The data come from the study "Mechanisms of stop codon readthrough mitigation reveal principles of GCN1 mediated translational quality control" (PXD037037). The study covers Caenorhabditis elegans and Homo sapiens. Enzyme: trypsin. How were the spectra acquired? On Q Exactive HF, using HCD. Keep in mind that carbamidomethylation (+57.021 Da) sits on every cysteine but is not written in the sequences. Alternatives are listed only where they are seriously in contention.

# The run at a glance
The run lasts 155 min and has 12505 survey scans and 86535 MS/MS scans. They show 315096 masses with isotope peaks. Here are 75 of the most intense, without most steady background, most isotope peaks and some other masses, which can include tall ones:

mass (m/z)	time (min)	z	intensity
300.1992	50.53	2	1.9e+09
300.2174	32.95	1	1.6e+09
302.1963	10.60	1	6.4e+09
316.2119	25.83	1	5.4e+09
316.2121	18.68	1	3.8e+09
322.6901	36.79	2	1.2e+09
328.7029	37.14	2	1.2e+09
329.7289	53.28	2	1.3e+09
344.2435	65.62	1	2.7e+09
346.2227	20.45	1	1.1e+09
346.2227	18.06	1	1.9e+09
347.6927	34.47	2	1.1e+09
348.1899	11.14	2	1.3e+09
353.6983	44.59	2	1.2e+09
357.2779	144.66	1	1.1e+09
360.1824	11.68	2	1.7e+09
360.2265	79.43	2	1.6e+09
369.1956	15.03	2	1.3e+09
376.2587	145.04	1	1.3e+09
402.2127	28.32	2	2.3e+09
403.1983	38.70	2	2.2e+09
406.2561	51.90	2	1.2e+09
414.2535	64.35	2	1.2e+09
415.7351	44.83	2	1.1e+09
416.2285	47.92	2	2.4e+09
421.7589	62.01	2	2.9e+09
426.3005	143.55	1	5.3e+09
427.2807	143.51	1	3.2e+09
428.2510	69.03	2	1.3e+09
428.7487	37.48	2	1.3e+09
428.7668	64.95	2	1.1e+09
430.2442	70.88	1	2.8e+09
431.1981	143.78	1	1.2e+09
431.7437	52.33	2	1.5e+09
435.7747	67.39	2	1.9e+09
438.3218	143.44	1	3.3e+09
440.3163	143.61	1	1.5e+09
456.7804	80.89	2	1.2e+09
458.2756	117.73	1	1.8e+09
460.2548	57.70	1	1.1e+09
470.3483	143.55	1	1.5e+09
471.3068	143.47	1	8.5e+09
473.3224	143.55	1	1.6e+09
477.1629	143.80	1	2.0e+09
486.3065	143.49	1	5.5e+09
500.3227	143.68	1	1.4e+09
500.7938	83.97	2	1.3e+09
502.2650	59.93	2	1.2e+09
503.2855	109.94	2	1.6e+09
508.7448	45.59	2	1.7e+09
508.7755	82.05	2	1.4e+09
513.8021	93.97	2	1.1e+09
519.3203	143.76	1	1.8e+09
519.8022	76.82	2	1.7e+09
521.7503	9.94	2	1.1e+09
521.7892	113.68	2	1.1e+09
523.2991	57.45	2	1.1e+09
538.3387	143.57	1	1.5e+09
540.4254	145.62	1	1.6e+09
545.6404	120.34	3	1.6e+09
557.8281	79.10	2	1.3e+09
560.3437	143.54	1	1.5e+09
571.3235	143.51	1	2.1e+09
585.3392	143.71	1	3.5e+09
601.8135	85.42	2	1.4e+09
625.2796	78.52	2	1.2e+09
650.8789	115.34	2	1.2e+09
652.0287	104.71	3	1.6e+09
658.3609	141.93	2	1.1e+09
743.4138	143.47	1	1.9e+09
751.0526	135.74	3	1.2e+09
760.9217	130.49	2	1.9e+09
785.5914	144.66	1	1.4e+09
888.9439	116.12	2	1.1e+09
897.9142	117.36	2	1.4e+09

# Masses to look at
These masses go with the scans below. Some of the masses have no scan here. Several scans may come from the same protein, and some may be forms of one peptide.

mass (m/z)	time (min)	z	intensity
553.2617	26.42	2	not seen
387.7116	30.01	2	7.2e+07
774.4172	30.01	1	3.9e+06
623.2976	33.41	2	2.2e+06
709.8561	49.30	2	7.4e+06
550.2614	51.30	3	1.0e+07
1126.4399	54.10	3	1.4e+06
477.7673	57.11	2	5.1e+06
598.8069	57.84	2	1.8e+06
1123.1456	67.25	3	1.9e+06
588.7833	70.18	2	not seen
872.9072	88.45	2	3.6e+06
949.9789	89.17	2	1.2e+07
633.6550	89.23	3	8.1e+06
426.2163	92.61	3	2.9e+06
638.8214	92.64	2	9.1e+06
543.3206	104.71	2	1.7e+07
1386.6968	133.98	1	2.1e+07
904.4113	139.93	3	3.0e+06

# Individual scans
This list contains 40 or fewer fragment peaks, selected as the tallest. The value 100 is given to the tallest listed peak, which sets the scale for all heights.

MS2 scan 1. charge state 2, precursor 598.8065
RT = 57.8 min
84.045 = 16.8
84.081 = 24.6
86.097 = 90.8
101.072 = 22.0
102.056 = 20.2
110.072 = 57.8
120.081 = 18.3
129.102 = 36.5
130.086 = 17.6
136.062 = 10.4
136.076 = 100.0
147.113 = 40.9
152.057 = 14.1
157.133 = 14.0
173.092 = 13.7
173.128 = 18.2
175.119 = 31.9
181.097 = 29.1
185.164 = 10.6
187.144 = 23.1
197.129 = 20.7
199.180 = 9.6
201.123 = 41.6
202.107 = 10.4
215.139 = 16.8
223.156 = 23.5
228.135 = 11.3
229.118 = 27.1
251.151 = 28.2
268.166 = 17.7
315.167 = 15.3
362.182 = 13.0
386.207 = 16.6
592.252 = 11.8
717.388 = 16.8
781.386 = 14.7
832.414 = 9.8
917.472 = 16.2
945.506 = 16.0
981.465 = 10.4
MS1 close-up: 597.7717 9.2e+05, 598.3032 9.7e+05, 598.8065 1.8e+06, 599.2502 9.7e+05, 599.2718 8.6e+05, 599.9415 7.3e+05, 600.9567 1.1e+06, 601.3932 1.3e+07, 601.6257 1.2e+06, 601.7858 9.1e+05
Explained peaks: 175.119 [y1], 781.386 [y7], 981.465 [y9], 215.139 [b2], 717.388 [y7-CH4SO], 917.472 [y9-CH4SO], 197.129 [b2-H2O], 268.166 [b3-H2O], 187.144 [a2], 84.045 [Imm-E-H2O], 86.097 [Imm-L/I], 102.056 [Imm-E]
What it could be:
1. LTAESALTSM[Oxidation]R isolated at M+1, probability 0.55
Protein: Protein bicaudal D homolog (bicd-1, V6CJ04), if the peptide is right

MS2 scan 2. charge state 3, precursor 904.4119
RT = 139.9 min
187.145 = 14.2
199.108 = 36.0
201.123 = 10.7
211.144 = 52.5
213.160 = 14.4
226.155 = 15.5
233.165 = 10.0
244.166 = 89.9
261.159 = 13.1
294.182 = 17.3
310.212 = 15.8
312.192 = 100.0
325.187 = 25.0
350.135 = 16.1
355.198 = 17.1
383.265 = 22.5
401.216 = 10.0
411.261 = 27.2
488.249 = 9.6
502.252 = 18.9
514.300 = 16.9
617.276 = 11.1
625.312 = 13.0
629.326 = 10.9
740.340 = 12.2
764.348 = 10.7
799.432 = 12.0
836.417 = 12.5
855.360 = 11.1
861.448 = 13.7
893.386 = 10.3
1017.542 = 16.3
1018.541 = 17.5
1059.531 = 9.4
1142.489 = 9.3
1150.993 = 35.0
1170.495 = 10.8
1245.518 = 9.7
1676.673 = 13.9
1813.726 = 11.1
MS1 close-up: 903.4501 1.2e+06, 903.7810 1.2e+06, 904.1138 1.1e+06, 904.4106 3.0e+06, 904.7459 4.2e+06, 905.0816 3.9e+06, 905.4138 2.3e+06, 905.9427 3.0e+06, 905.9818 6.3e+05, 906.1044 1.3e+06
Explained peaks: 244.166 [y2], 502.252 [y4], 617.276 [y5], 764.348 [y6], 893.386 [y7], 1170.495 [y9], 1676.673 [y13], 1813.726 [y14], 1150.993 [y18++], 199.108 [b2], 312.192 [b3], 411.261 [b4], 226.155 [y2-H2O], 355.198 [y3-H2O], 294.182 [b3-H2O], 1018.541 [b9-NH3], 383.265 [a4], 211.144 [internal PL], 213.160 [internal LV], 310.212 [internal PLV], 325.187 [internal PLN], 488.249 [internal PLNY], 625.312 [internal PLNYH], 740.340 [internal PLNYHD]
What it could be:
1. TPLVPLNYHDDFENYEFDEEPK, probability 0.99
Protein: Putative galactocerebrosidase (C29E4.10, Q95QT2)

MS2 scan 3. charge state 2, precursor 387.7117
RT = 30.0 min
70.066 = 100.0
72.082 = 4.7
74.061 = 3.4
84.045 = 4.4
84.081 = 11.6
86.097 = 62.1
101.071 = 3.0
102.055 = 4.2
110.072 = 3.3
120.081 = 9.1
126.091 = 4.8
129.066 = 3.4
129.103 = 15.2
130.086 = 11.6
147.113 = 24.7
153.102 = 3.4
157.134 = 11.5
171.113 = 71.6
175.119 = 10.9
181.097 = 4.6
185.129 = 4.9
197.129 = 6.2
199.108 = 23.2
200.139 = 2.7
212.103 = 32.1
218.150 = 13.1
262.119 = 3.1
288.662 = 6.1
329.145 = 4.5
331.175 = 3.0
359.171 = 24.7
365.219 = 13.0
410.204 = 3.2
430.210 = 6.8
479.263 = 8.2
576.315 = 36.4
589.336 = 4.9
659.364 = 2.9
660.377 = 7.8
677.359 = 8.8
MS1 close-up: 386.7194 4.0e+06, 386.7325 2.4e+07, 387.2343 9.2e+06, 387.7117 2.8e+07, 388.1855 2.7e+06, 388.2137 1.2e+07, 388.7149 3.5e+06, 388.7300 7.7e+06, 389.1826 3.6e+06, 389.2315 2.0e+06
Explained peaks: 147.113 [y1], 218.150 [y2], 365.219 [y3], 479.263 [y4], 576.315 [y5], 288.662 [y5++], 677.359 [y6], 199.108 [b2], 410.204 [b4], 129.103 [y1-H2O], 130.086 [y1-NH3], 200.139 [y2-H2O], 181.097 [b2-H2O], 171.113 [a2], 212.103 [internal PN], 262.119 [internal NF], 359.171 [internal PNF], 430.210 [internal PNFA], 70.066 [Imm-P], 74.061 [Imm-T], 84.081 [Imm-K-NH3], 120.081 [Imm-F]
What it could be:
1. PTPNFAK, probability 0.99
Protein: Calnexin (cnx-1, P34652)

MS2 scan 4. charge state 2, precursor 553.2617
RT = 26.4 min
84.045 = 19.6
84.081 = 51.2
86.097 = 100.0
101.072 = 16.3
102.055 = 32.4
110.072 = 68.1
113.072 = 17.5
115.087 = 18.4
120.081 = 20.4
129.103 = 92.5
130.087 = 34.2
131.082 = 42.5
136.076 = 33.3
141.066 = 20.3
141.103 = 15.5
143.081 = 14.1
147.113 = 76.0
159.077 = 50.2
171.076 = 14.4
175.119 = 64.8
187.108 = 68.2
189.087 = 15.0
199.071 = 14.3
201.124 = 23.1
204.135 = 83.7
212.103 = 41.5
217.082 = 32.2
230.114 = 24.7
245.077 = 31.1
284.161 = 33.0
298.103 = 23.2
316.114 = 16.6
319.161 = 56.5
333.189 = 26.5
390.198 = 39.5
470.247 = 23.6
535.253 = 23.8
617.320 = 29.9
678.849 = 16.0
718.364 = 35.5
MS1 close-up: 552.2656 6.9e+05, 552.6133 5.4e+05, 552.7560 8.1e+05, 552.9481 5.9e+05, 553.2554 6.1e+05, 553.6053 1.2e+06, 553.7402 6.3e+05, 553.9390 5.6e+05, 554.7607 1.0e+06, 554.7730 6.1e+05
Explained peaks: 175.119 [y1], 470.247 [y4], 617.320 [y5], 718.364 [y6], 245.077 [b2], 316.114 [b3], 298.103 [b3-H2O], 102.055 [a1], 217.082 [a2], 84.045 [Imm-E-H2O], 110.072 [Imm-H], 120.081 [Imm-F]
What it could be:
1. EDAATFASHR isolated at M+1, probability 0.99
Protein: Protein bicaudal D homolog (bicd-1, V6CJ04)

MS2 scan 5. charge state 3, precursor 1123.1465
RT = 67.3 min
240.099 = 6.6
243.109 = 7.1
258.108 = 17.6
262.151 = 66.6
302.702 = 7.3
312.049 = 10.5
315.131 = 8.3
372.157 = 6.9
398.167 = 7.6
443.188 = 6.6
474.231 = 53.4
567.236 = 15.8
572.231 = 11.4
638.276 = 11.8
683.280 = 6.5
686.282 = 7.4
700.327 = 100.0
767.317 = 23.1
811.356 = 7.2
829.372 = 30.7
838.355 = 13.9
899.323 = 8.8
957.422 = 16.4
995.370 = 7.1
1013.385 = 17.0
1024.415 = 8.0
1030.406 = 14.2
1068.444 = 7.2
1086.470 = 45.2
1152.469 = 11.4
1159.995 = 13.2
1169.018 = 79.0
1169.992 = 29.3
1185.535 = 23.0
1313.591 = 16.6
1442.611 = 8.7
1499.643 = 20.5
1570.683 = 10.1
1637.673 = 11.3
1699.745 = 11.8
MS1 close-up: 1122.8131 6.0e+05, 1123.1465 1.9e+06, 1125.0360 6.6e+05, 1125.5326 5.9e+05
Explained peaks: 262.151 [y2], 474.231 [y4], 700.327 [y6], 829.372 [y7], 957.422 [y8], 1086.470 [y9], 1185.535 [y10], 1313.591 [y11], 1499.643 [y13], 1570.683 [y14], 1699.745 [y15], 1169.018 [y21++], 243.109 [b3], 372.157 [b4], 443.188 [b5], 572.231 [b6], 686.282 [b7], 1030.406 [b10], 811.356 [y7-H2O], 1068.444 [y9-H2O], 1159.995 [y21-H2O++], 899.323 [b9-NH3], 1013.385 [b10-NH3], 240.099 [internal QE-H2O], 258.108 [internal QE], 315.131 [internal GQE], 638.276 [internal PPENEA]
What it could be:
1. GGQEAENTENPPENEAEAGEQVEQEPEPDSR isolated at M+1, probability 0.99
Protein: TLC domain-containing protein fld-1 (fld-1, G5EF48)

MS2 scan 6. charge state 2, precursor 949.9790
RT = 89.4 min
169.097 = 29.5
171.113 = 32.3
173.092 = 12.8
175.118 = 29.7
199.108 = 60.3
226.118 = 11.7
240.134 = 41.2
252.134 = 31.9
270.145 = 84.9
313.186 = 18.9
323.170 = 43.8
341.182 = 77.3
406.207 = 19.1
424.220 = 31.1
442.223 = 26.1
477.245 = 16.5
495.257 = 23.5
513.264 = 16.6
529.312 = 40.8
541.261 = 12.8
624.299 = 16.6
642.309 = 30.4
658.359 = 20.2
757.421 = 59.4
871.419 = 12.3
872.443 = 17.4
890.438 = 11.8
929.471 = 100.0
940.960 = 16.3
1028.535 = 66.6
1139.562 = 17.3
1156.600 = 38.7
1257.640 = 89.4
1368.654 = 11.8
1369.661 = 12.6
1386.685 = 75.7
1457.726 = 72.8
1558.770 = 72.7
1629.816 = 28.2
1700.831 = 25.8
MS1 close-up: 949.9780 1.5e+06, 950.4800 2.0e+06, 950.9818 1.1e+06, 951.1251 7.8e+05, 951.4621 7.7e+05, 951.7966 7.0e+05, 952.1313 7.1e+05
Explained peaks: 175.118 [y1], 529.312 [y5], 658.359 [y6], 757.421 [y7], 872.443 [y8], 929.471 [y9], 1028.535 [y10], 1156.600 [y11], 1257.640 [y12], 1386.685 [y13], 1457.726 [y14], 1558.770 [y15], 1629.816 [y16], 1700.831 [y17], 199.108 [b2], 270.145 [b3], 341.182 [b4], 442.223 [b5], 513.264 [b6], 642.309 [b7], 871.419 [b9], 1139.562 [y11-NH3], 1369.661 [y13-NH3], 890.438 [y18-H2O++], 252.134 [b3-H2O], 323.170 [b4-H2O], 424.220 [b5-H2O], 495.257 [b6-H2O], 624.299 [b7-H2O], 171.113 [a2], 313.186 [a4], 940.960 [precursor-H2O++], 169.097 [internal PA], 173.092 [internal AT], 240.134 [internal PAA], 541.261 [internal PAATAE]
What it could be:
1. TPAATAETQVGDVESGPLR, probability 0.99
Protein: TLC domain-containing protein fld-1 (fld-1, G5EF48)

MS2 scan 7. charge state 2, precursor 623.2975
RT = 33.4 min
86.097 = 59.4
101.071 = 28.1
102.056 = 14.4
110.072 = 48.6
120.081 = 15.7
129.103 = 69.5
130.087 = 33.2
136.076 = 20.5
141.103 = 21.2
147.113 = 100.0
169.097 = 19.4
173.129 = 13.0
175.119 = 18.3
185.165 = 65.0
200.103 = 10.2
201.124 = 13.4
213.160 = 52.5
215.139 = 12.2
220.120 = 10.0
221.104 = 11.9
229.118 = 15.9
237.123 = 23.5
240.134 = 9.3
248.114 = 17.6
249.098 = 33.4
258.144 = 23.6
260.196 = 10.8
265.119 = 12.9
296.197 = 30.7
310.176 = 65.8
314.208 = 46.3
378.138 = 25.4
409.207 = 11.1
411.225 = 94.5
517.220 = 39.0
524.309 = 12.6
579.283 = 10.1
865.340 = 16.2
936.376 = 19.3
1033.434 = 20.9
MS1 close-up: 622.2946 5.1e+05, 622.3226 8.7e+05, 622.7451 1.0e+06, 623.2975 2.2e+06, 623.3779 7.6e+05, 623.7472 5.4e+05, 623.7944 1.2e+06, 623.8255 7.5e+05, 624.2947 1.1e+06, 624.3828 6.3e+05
Explained peaks: 147.113 [y1], 865.340 [y7], 936.376 [y8], 1033.434 [y9], 517.220 [y9++], 213.160 [b2], 129.103 [y1-H2O], 130.087 [y1-NH3], 258.144 [y2-H2O], 185.165 [a2], 411.225 [internal IPAE], 86.097 [Imm-L/I], 102.056 [Imm-E]
What it could be:
1. VIPAEDTDEEK, probability 0.90
Protein: Ubiquitin carboxyl-terminal hydrolase 39 (usp-39, O44787)

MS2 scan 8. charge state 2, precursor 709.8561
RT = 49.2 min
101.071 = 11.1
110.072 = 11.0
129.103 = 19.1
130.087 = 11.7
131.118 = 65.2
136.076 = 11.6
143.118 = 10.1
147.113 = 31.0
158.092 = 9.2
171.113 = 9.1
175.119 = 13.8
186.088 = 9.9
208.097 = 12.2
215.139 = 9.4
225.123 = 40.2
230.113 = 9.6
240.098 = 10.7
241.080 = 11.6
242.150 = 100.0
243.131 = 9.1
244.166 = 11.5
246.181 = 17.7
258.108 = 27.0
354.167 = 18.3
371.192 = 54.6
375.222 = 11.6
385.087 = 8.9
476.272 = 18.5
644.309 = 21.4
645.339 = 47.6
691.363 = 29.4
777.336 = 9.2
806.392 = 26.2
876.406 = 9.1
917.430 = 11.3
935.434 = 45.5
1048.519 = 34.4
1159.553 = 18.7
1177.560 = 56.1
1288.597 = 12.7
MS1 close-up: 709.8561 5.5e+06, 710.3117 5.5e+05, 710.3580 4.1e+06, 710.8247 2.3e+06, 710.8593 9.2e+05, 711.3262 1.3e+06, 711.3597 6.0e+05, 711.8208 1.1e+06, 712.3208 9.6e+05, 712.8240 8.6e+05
Explained peaks: 147.113 [y1], 246.181 [y2], 375.222 [y3], 476.272 [y4], 691.363 [y6], 806.392 [y7], 935.434 [y8], 1048.519 [y9], 1177.560 [y10], 242.150 [b2], 371.192 [b3], 129.103 [y1-H2O], 130.087 [y1-NH3], 917.430 [y8-H2O], 1159.553 [y10-H2O], 1288.597 [y11-NH3], 644.309 [y11-H2O++], 225.123 [b2-NH3], 354.167 [b3-NH3], 230.113 [internal QT], 240.098 [internal QE-H2O], 258.108 [internal QE], 101.071 [Imm-Q]
What it could be:
1. IQEIEDSQTEVK, probability 0.99
Protein: LUC7-related splicing factor homolog (luc-7L, Q09217)

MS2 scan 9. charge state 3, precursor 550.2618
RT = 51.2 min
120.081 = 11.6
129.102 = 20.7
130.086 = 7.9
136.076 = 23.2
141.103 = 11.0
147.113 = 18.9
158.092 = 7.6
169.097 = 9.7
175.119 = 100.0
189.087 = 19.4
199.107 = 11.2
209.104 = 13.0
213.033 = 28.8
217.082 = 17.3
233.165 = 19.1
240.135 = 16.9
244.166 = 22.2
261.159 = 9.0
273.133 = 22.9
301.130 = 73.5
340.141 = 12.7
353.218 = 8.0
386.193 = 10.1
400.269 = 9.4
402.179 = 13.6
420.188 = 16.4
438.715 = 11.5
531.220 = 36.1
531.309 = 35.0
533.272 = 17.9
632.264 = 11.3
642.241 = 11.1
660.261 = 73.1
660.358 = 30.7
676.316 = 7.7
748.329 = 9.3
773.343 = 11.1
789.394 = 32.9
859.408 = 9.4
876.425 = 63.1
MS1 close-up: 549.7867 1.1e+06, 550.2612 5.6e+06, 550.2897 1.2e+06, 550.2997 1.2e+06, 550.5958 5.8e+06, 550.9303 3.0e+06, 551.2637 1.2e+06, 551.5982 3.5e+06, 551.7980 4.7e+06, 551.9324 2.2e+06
Explained peaks: 147.113 [y1], 244.166 [y2], 400.269 [y3], 531.309 [y4], 660.358 [y5], 789.394 [y6], 876.425 [y7], 438.715 [y7++], 301.130 [b2], 402.179 [b3], 531.220 [b4], 660.261 [b5], 773.343 [b6], 129.102 [y1-H2O], 130.086 [y1-NH3], 386.193 [y6-H2O++], 859.408 [y7-NH3], 273.133 [a2], 632.264 [a5], 189.087 [internal SE-CO], 217.082 [internal SE], 136.076 [Imm-Y]
What it could be:
1. HYTEEISEEMRPK, probability 0.99
Protein: 39S ribosomal protein L30, mitochondrial (mrpl-30, Q9UA63)

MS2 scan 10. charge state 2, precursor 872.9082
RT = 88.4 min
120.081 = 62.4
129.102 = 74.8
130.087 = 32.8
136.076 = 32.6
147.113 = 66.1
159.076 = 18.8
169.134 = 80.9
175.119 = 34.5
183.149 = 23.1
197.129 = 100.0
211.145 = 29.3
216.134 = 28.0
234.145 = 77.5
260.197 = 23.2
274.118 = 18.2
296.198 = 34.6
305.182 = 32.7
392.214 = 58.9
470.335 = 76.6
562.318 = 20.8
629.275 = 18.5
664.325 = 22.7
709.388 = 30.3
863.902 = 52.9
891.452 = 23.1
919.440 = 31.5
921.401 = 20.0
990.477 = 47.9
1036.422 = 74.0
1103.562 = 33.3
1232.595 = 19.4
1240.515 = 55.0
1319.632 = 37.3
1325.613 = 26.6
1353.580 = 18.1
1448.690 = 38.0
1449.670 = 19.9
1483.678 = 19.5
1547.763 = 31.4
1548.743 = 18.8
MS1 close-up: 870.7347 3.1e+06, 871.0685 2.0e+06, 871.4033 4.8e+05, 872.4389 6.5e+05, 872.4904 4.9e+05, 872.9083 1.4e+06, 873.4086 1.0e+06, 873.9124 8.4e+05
Explained peaks: 147.113 [y1], 234.145 [y2], 305.182 [y3], 392.214 [y4], 562.318 [y6], 709.388 [y7], 921.401 [b7], 1036.422 [b8], 1240.515 [b10], 129.102 [y1-H2O], 130.087 [y1-NH3], 216.134 [y2-H2O], 863.902 [precursor-H2O++], 159.076 [internal SA], 120.081 [Imm-F], 136.076 [Imm-Y]
What it could be:
1. EDREYVEDFGLSASK, probability 0.90
Protein: legumain (lgmn-1, G5EBF4)

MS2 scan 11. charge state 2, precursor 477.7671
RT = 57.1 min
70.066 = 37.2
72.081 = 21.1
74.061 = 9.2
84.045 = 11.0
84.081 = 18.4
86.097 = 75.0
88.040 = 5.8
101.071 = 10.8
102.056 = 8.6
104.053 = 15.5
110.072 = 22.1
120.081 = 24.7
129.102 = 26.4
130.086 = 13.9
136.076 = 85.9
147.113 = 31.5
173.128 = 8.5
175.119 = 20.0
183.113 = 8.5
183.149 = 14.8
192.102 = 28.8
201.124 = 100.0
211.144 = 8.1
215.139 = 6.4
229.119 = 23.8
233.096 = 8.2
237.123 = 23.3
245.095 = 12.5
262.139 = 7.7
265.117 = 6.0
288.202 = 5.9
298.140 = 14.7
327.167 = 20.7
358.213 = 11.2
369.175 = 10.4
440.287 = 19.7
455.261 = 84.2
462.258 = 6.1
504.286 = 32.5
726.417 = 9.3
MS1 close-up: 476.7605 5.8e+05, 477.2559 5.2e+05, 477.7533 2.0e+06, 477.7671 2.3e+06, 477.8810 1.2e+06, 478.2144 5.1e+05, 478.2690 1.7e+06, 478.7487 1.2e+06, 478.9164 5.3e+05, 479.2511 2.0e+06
Explained peaks: 147.113 [y1], 358.213 [y3], 455.261 [y4], 726.417 [y7], 229.119 [b2], 129.102 [y1-H2O], 130.086 [y1-NH3], 298.140 [b3-H2O], 369.175 [b4-H2O], 88.040 [a1], 201.124 [a2], 183.149 [internal IP-CO], 211.144 [internal IP], 70.066 [Imm-P], 84.081 [Imm-K-NH3], 86.097 [Imm-L/I]
What it could be:
1. DLSAIPPNK, probability 0.98
Protein: TLC domain-containing protein fld-1 (fld-1, G5EF48)

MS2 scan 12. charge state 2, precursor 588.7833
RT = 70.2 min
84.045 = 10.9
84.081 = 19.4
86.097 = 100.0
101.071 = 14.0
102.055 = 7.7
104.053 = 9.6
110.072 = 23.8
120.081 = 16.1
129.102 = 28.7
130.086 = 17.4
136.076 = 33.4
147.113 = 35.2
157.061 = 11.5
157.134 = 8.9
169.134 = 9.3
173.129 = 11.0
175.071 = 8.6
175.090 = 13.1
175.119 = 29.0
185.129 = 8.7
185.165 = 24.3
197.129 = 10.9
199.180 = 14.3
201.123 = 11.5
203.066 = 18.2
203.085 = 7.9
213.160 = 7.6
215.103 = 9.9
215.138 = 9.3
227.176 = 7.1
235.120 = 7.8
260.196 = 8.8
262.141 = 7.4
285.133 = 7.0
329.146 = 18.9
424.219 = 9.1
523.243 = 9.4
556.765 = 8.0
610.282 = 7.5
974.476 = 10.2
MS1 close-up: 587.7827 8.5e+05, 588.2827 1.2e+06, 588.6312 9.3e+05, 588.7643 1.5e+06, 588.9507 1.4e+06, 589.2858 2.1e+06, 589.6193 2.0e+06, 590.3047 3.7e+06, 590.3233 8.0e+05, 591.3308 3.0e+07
Explained peaks: 175.119 [y1], 974.476 [y8], 203.085 [b2], 175.090 [a2], 84.045 [Imm-E-H2O], 86.097 [Imm-L/I], 102.055 [Imm-E], 104.053 [Imm-M]
What it could be:
1. MAAEEDEILR, probability 0.55
Protein: Protein bicaudal D homolog (bicd-1, V6CJ04), if the peptide is right

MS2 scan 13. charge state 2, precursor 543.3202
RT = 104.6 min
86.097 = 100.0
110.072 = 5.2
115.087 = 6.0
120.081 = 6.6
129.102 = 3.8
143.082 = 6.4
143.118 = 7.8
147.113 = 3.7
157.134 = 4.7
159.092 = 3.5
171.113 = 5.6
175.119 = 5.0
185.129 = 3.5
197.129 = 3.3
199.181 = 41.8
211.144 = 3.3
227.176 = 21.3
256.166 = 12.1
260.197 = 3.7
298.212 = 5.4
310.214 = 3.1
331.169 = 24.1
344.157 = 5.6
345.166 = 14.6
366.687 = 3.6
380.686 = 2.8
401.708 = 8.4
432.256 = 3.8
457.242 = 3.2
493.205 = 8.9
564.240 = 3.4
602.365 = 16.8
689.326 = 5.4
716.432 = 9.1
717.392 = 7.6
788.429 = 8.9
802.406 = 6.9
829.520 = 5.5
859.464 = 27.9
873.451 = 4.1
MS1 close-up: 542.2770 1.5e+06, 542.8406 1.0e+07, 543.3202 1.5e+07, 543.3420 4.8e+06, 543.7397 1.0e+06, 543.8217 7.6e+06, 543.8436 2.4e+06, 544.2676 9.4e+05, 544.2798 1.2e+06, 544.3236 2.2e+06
Explained peaks: 175.119 [y1], 432.256 [y4], 602.365 [y6], 717.392 [y7], 788.429 [y8], 859.464 [y9], 227.176 [b2], 298.212 [b3], 199.181 [a2], 115.087 [internal AA-CO], 143.082 [internal AA], 143.118 [internal GL-CO], 157.134 [internal LA-CO], 171.113 [internal GL], 185.129 [internal LA], 256.166 [internal LAA], 86.097 [Imm-L/I]
What it could be:
1. LLAADGLLGSR, probability 0.99
Protein: TLC domain-containing protein fld-1 (fld-1, G5EF48)

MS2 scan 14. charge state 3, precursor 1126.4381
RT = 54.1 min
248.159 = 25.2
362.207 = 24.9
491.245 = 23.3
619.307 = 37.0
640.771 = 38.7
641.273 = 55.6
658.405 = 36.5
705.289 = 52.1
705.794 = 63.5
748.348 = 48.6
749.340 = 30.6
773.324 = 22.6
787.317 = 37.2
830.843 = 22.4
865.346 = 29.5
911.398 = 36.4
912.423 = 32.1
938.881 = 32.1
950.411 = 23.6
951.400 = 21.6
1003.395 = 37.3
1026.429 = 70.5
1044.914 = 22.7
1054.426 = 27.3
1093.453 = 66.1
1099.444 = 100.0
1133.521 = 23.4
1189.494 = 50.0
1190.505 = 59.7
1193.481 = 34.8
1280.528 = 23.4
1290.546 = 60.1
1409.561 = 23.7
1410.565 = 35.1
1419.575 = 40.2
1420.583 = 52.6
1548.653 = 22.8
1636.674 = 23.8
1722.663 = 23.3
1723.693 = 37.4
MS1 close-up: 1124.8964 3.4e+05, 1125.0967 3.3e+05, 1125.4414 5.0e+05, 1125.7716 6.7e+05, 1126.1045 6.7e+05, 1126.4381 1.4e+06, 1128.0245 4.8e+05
Explained peaks: none made
What it could be: unknown

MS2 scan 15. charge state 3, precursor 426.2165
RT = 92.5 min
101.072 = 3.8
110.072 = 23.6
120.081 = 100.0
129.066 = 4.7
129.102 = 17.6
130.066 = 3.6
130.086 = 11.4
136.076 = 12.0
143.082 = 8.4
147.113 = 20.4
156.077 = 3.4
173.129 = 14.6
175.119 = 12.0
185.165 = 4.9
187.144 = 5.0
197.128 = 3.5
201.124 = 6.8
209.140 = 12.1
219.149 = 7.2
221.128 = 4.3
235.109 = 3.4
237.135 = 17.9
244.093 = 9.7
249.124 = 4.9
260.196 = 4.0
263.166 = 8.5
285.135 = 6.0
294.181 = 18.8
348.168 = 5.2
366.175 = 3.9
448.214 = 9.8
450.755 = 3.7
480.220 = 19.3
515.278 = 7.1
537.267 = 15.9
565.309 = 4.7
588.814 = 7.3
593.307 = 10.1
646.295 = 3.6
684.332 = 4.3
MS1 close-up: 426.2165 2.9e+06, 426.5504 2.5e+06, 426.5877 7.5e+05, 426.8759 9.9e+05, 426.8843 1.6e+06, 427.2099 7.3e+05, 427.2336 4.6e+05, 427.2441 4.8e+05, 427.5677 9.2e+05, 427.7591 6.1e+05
Explained peaks: 147.113 [y1], 294.181 [y2], 537.267 [y5], 684.332 [y6], 237.135 [b2], 366.175 [b3], 480.220 [b4], 593.307 [b5], 129.102 [y1-H2O], 130.086 [y1-NH3], 348.168 [b3-H2O], 209.140 [a2], 565.309 [a5], 101.072 [internal GA-CO], 129.066 [internal GA], 244.093 [internal EN], 110.072 [Imm-H], 120.081 [Imm-F]
What it could be:
1. HVENLFGADFK, probability 0.99
Protein: 39S ribosomal protein L30, mitochondrial (mrpl-30, Q9UA63)

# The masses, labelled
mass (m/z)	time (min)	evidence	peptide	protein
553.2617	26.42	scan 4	EDAATFASHR isolated at M+1	bicd-1
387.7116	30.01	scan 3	PTPNFAK	cnx-1
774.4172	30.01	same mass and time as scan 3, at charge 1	PTPNFAK	cnx-1
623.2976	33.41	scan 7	VIPAEDTDEEK	usp-39
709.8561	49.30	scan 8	IQEIEDSQTEVK	luc-7L
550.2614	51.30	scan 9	HYTEEISEEMRPK	mrpl-30
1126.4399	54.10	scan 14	unlabelled	-
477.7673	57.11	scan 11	DLSAIPPNK	fld-1
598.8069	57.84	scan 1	LTAESALTSM[Oxidation]R isolated at M+1 (uncertain)	bicd-1, if the peptide is right
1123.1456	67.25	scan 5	GGQEAENTENPPENEAEAGEQVEQEPEPDSR isolated at M+1	fld-1
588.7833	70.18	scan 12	MAAEEDEILR (uncertain)	bicd-1, if the peptide is right
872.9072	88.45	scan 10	EDREYVEDFGLSASK	lgmn-1
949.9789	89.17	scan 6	TPAATAETQVGDVESGPLR	fld-1
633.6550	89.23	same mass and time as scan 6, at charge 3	TPAATAETQVGDVESGPLR	fld-1
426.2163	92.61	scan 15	HVENLFGADFK	mrpl-30
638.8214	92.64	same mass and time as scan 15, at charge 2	HVENLFGADFK	mrpl-30
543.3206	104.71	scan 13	LLAADGLLGSR	fld-1
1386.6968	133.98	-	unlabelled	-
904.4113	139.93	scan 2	TPLVPLNYHDDFENYEFDEEPK	C29E4.10

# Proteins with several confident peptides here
- Scans 5, 6, 11 and 13: 4 peptides of TLC domain-containing protein fld-1 (fld-1, G5EF48). These scans cover residues 64-103, 290-300 and 305-323 of its 350 residues.
- Scans 9 and 15: 2 peptides of 39S ribosomal protein L30, mitochondrial (mrpl-30, Q9UA63). These scans cover residues 42-54 and 78-88 of its 197 residues.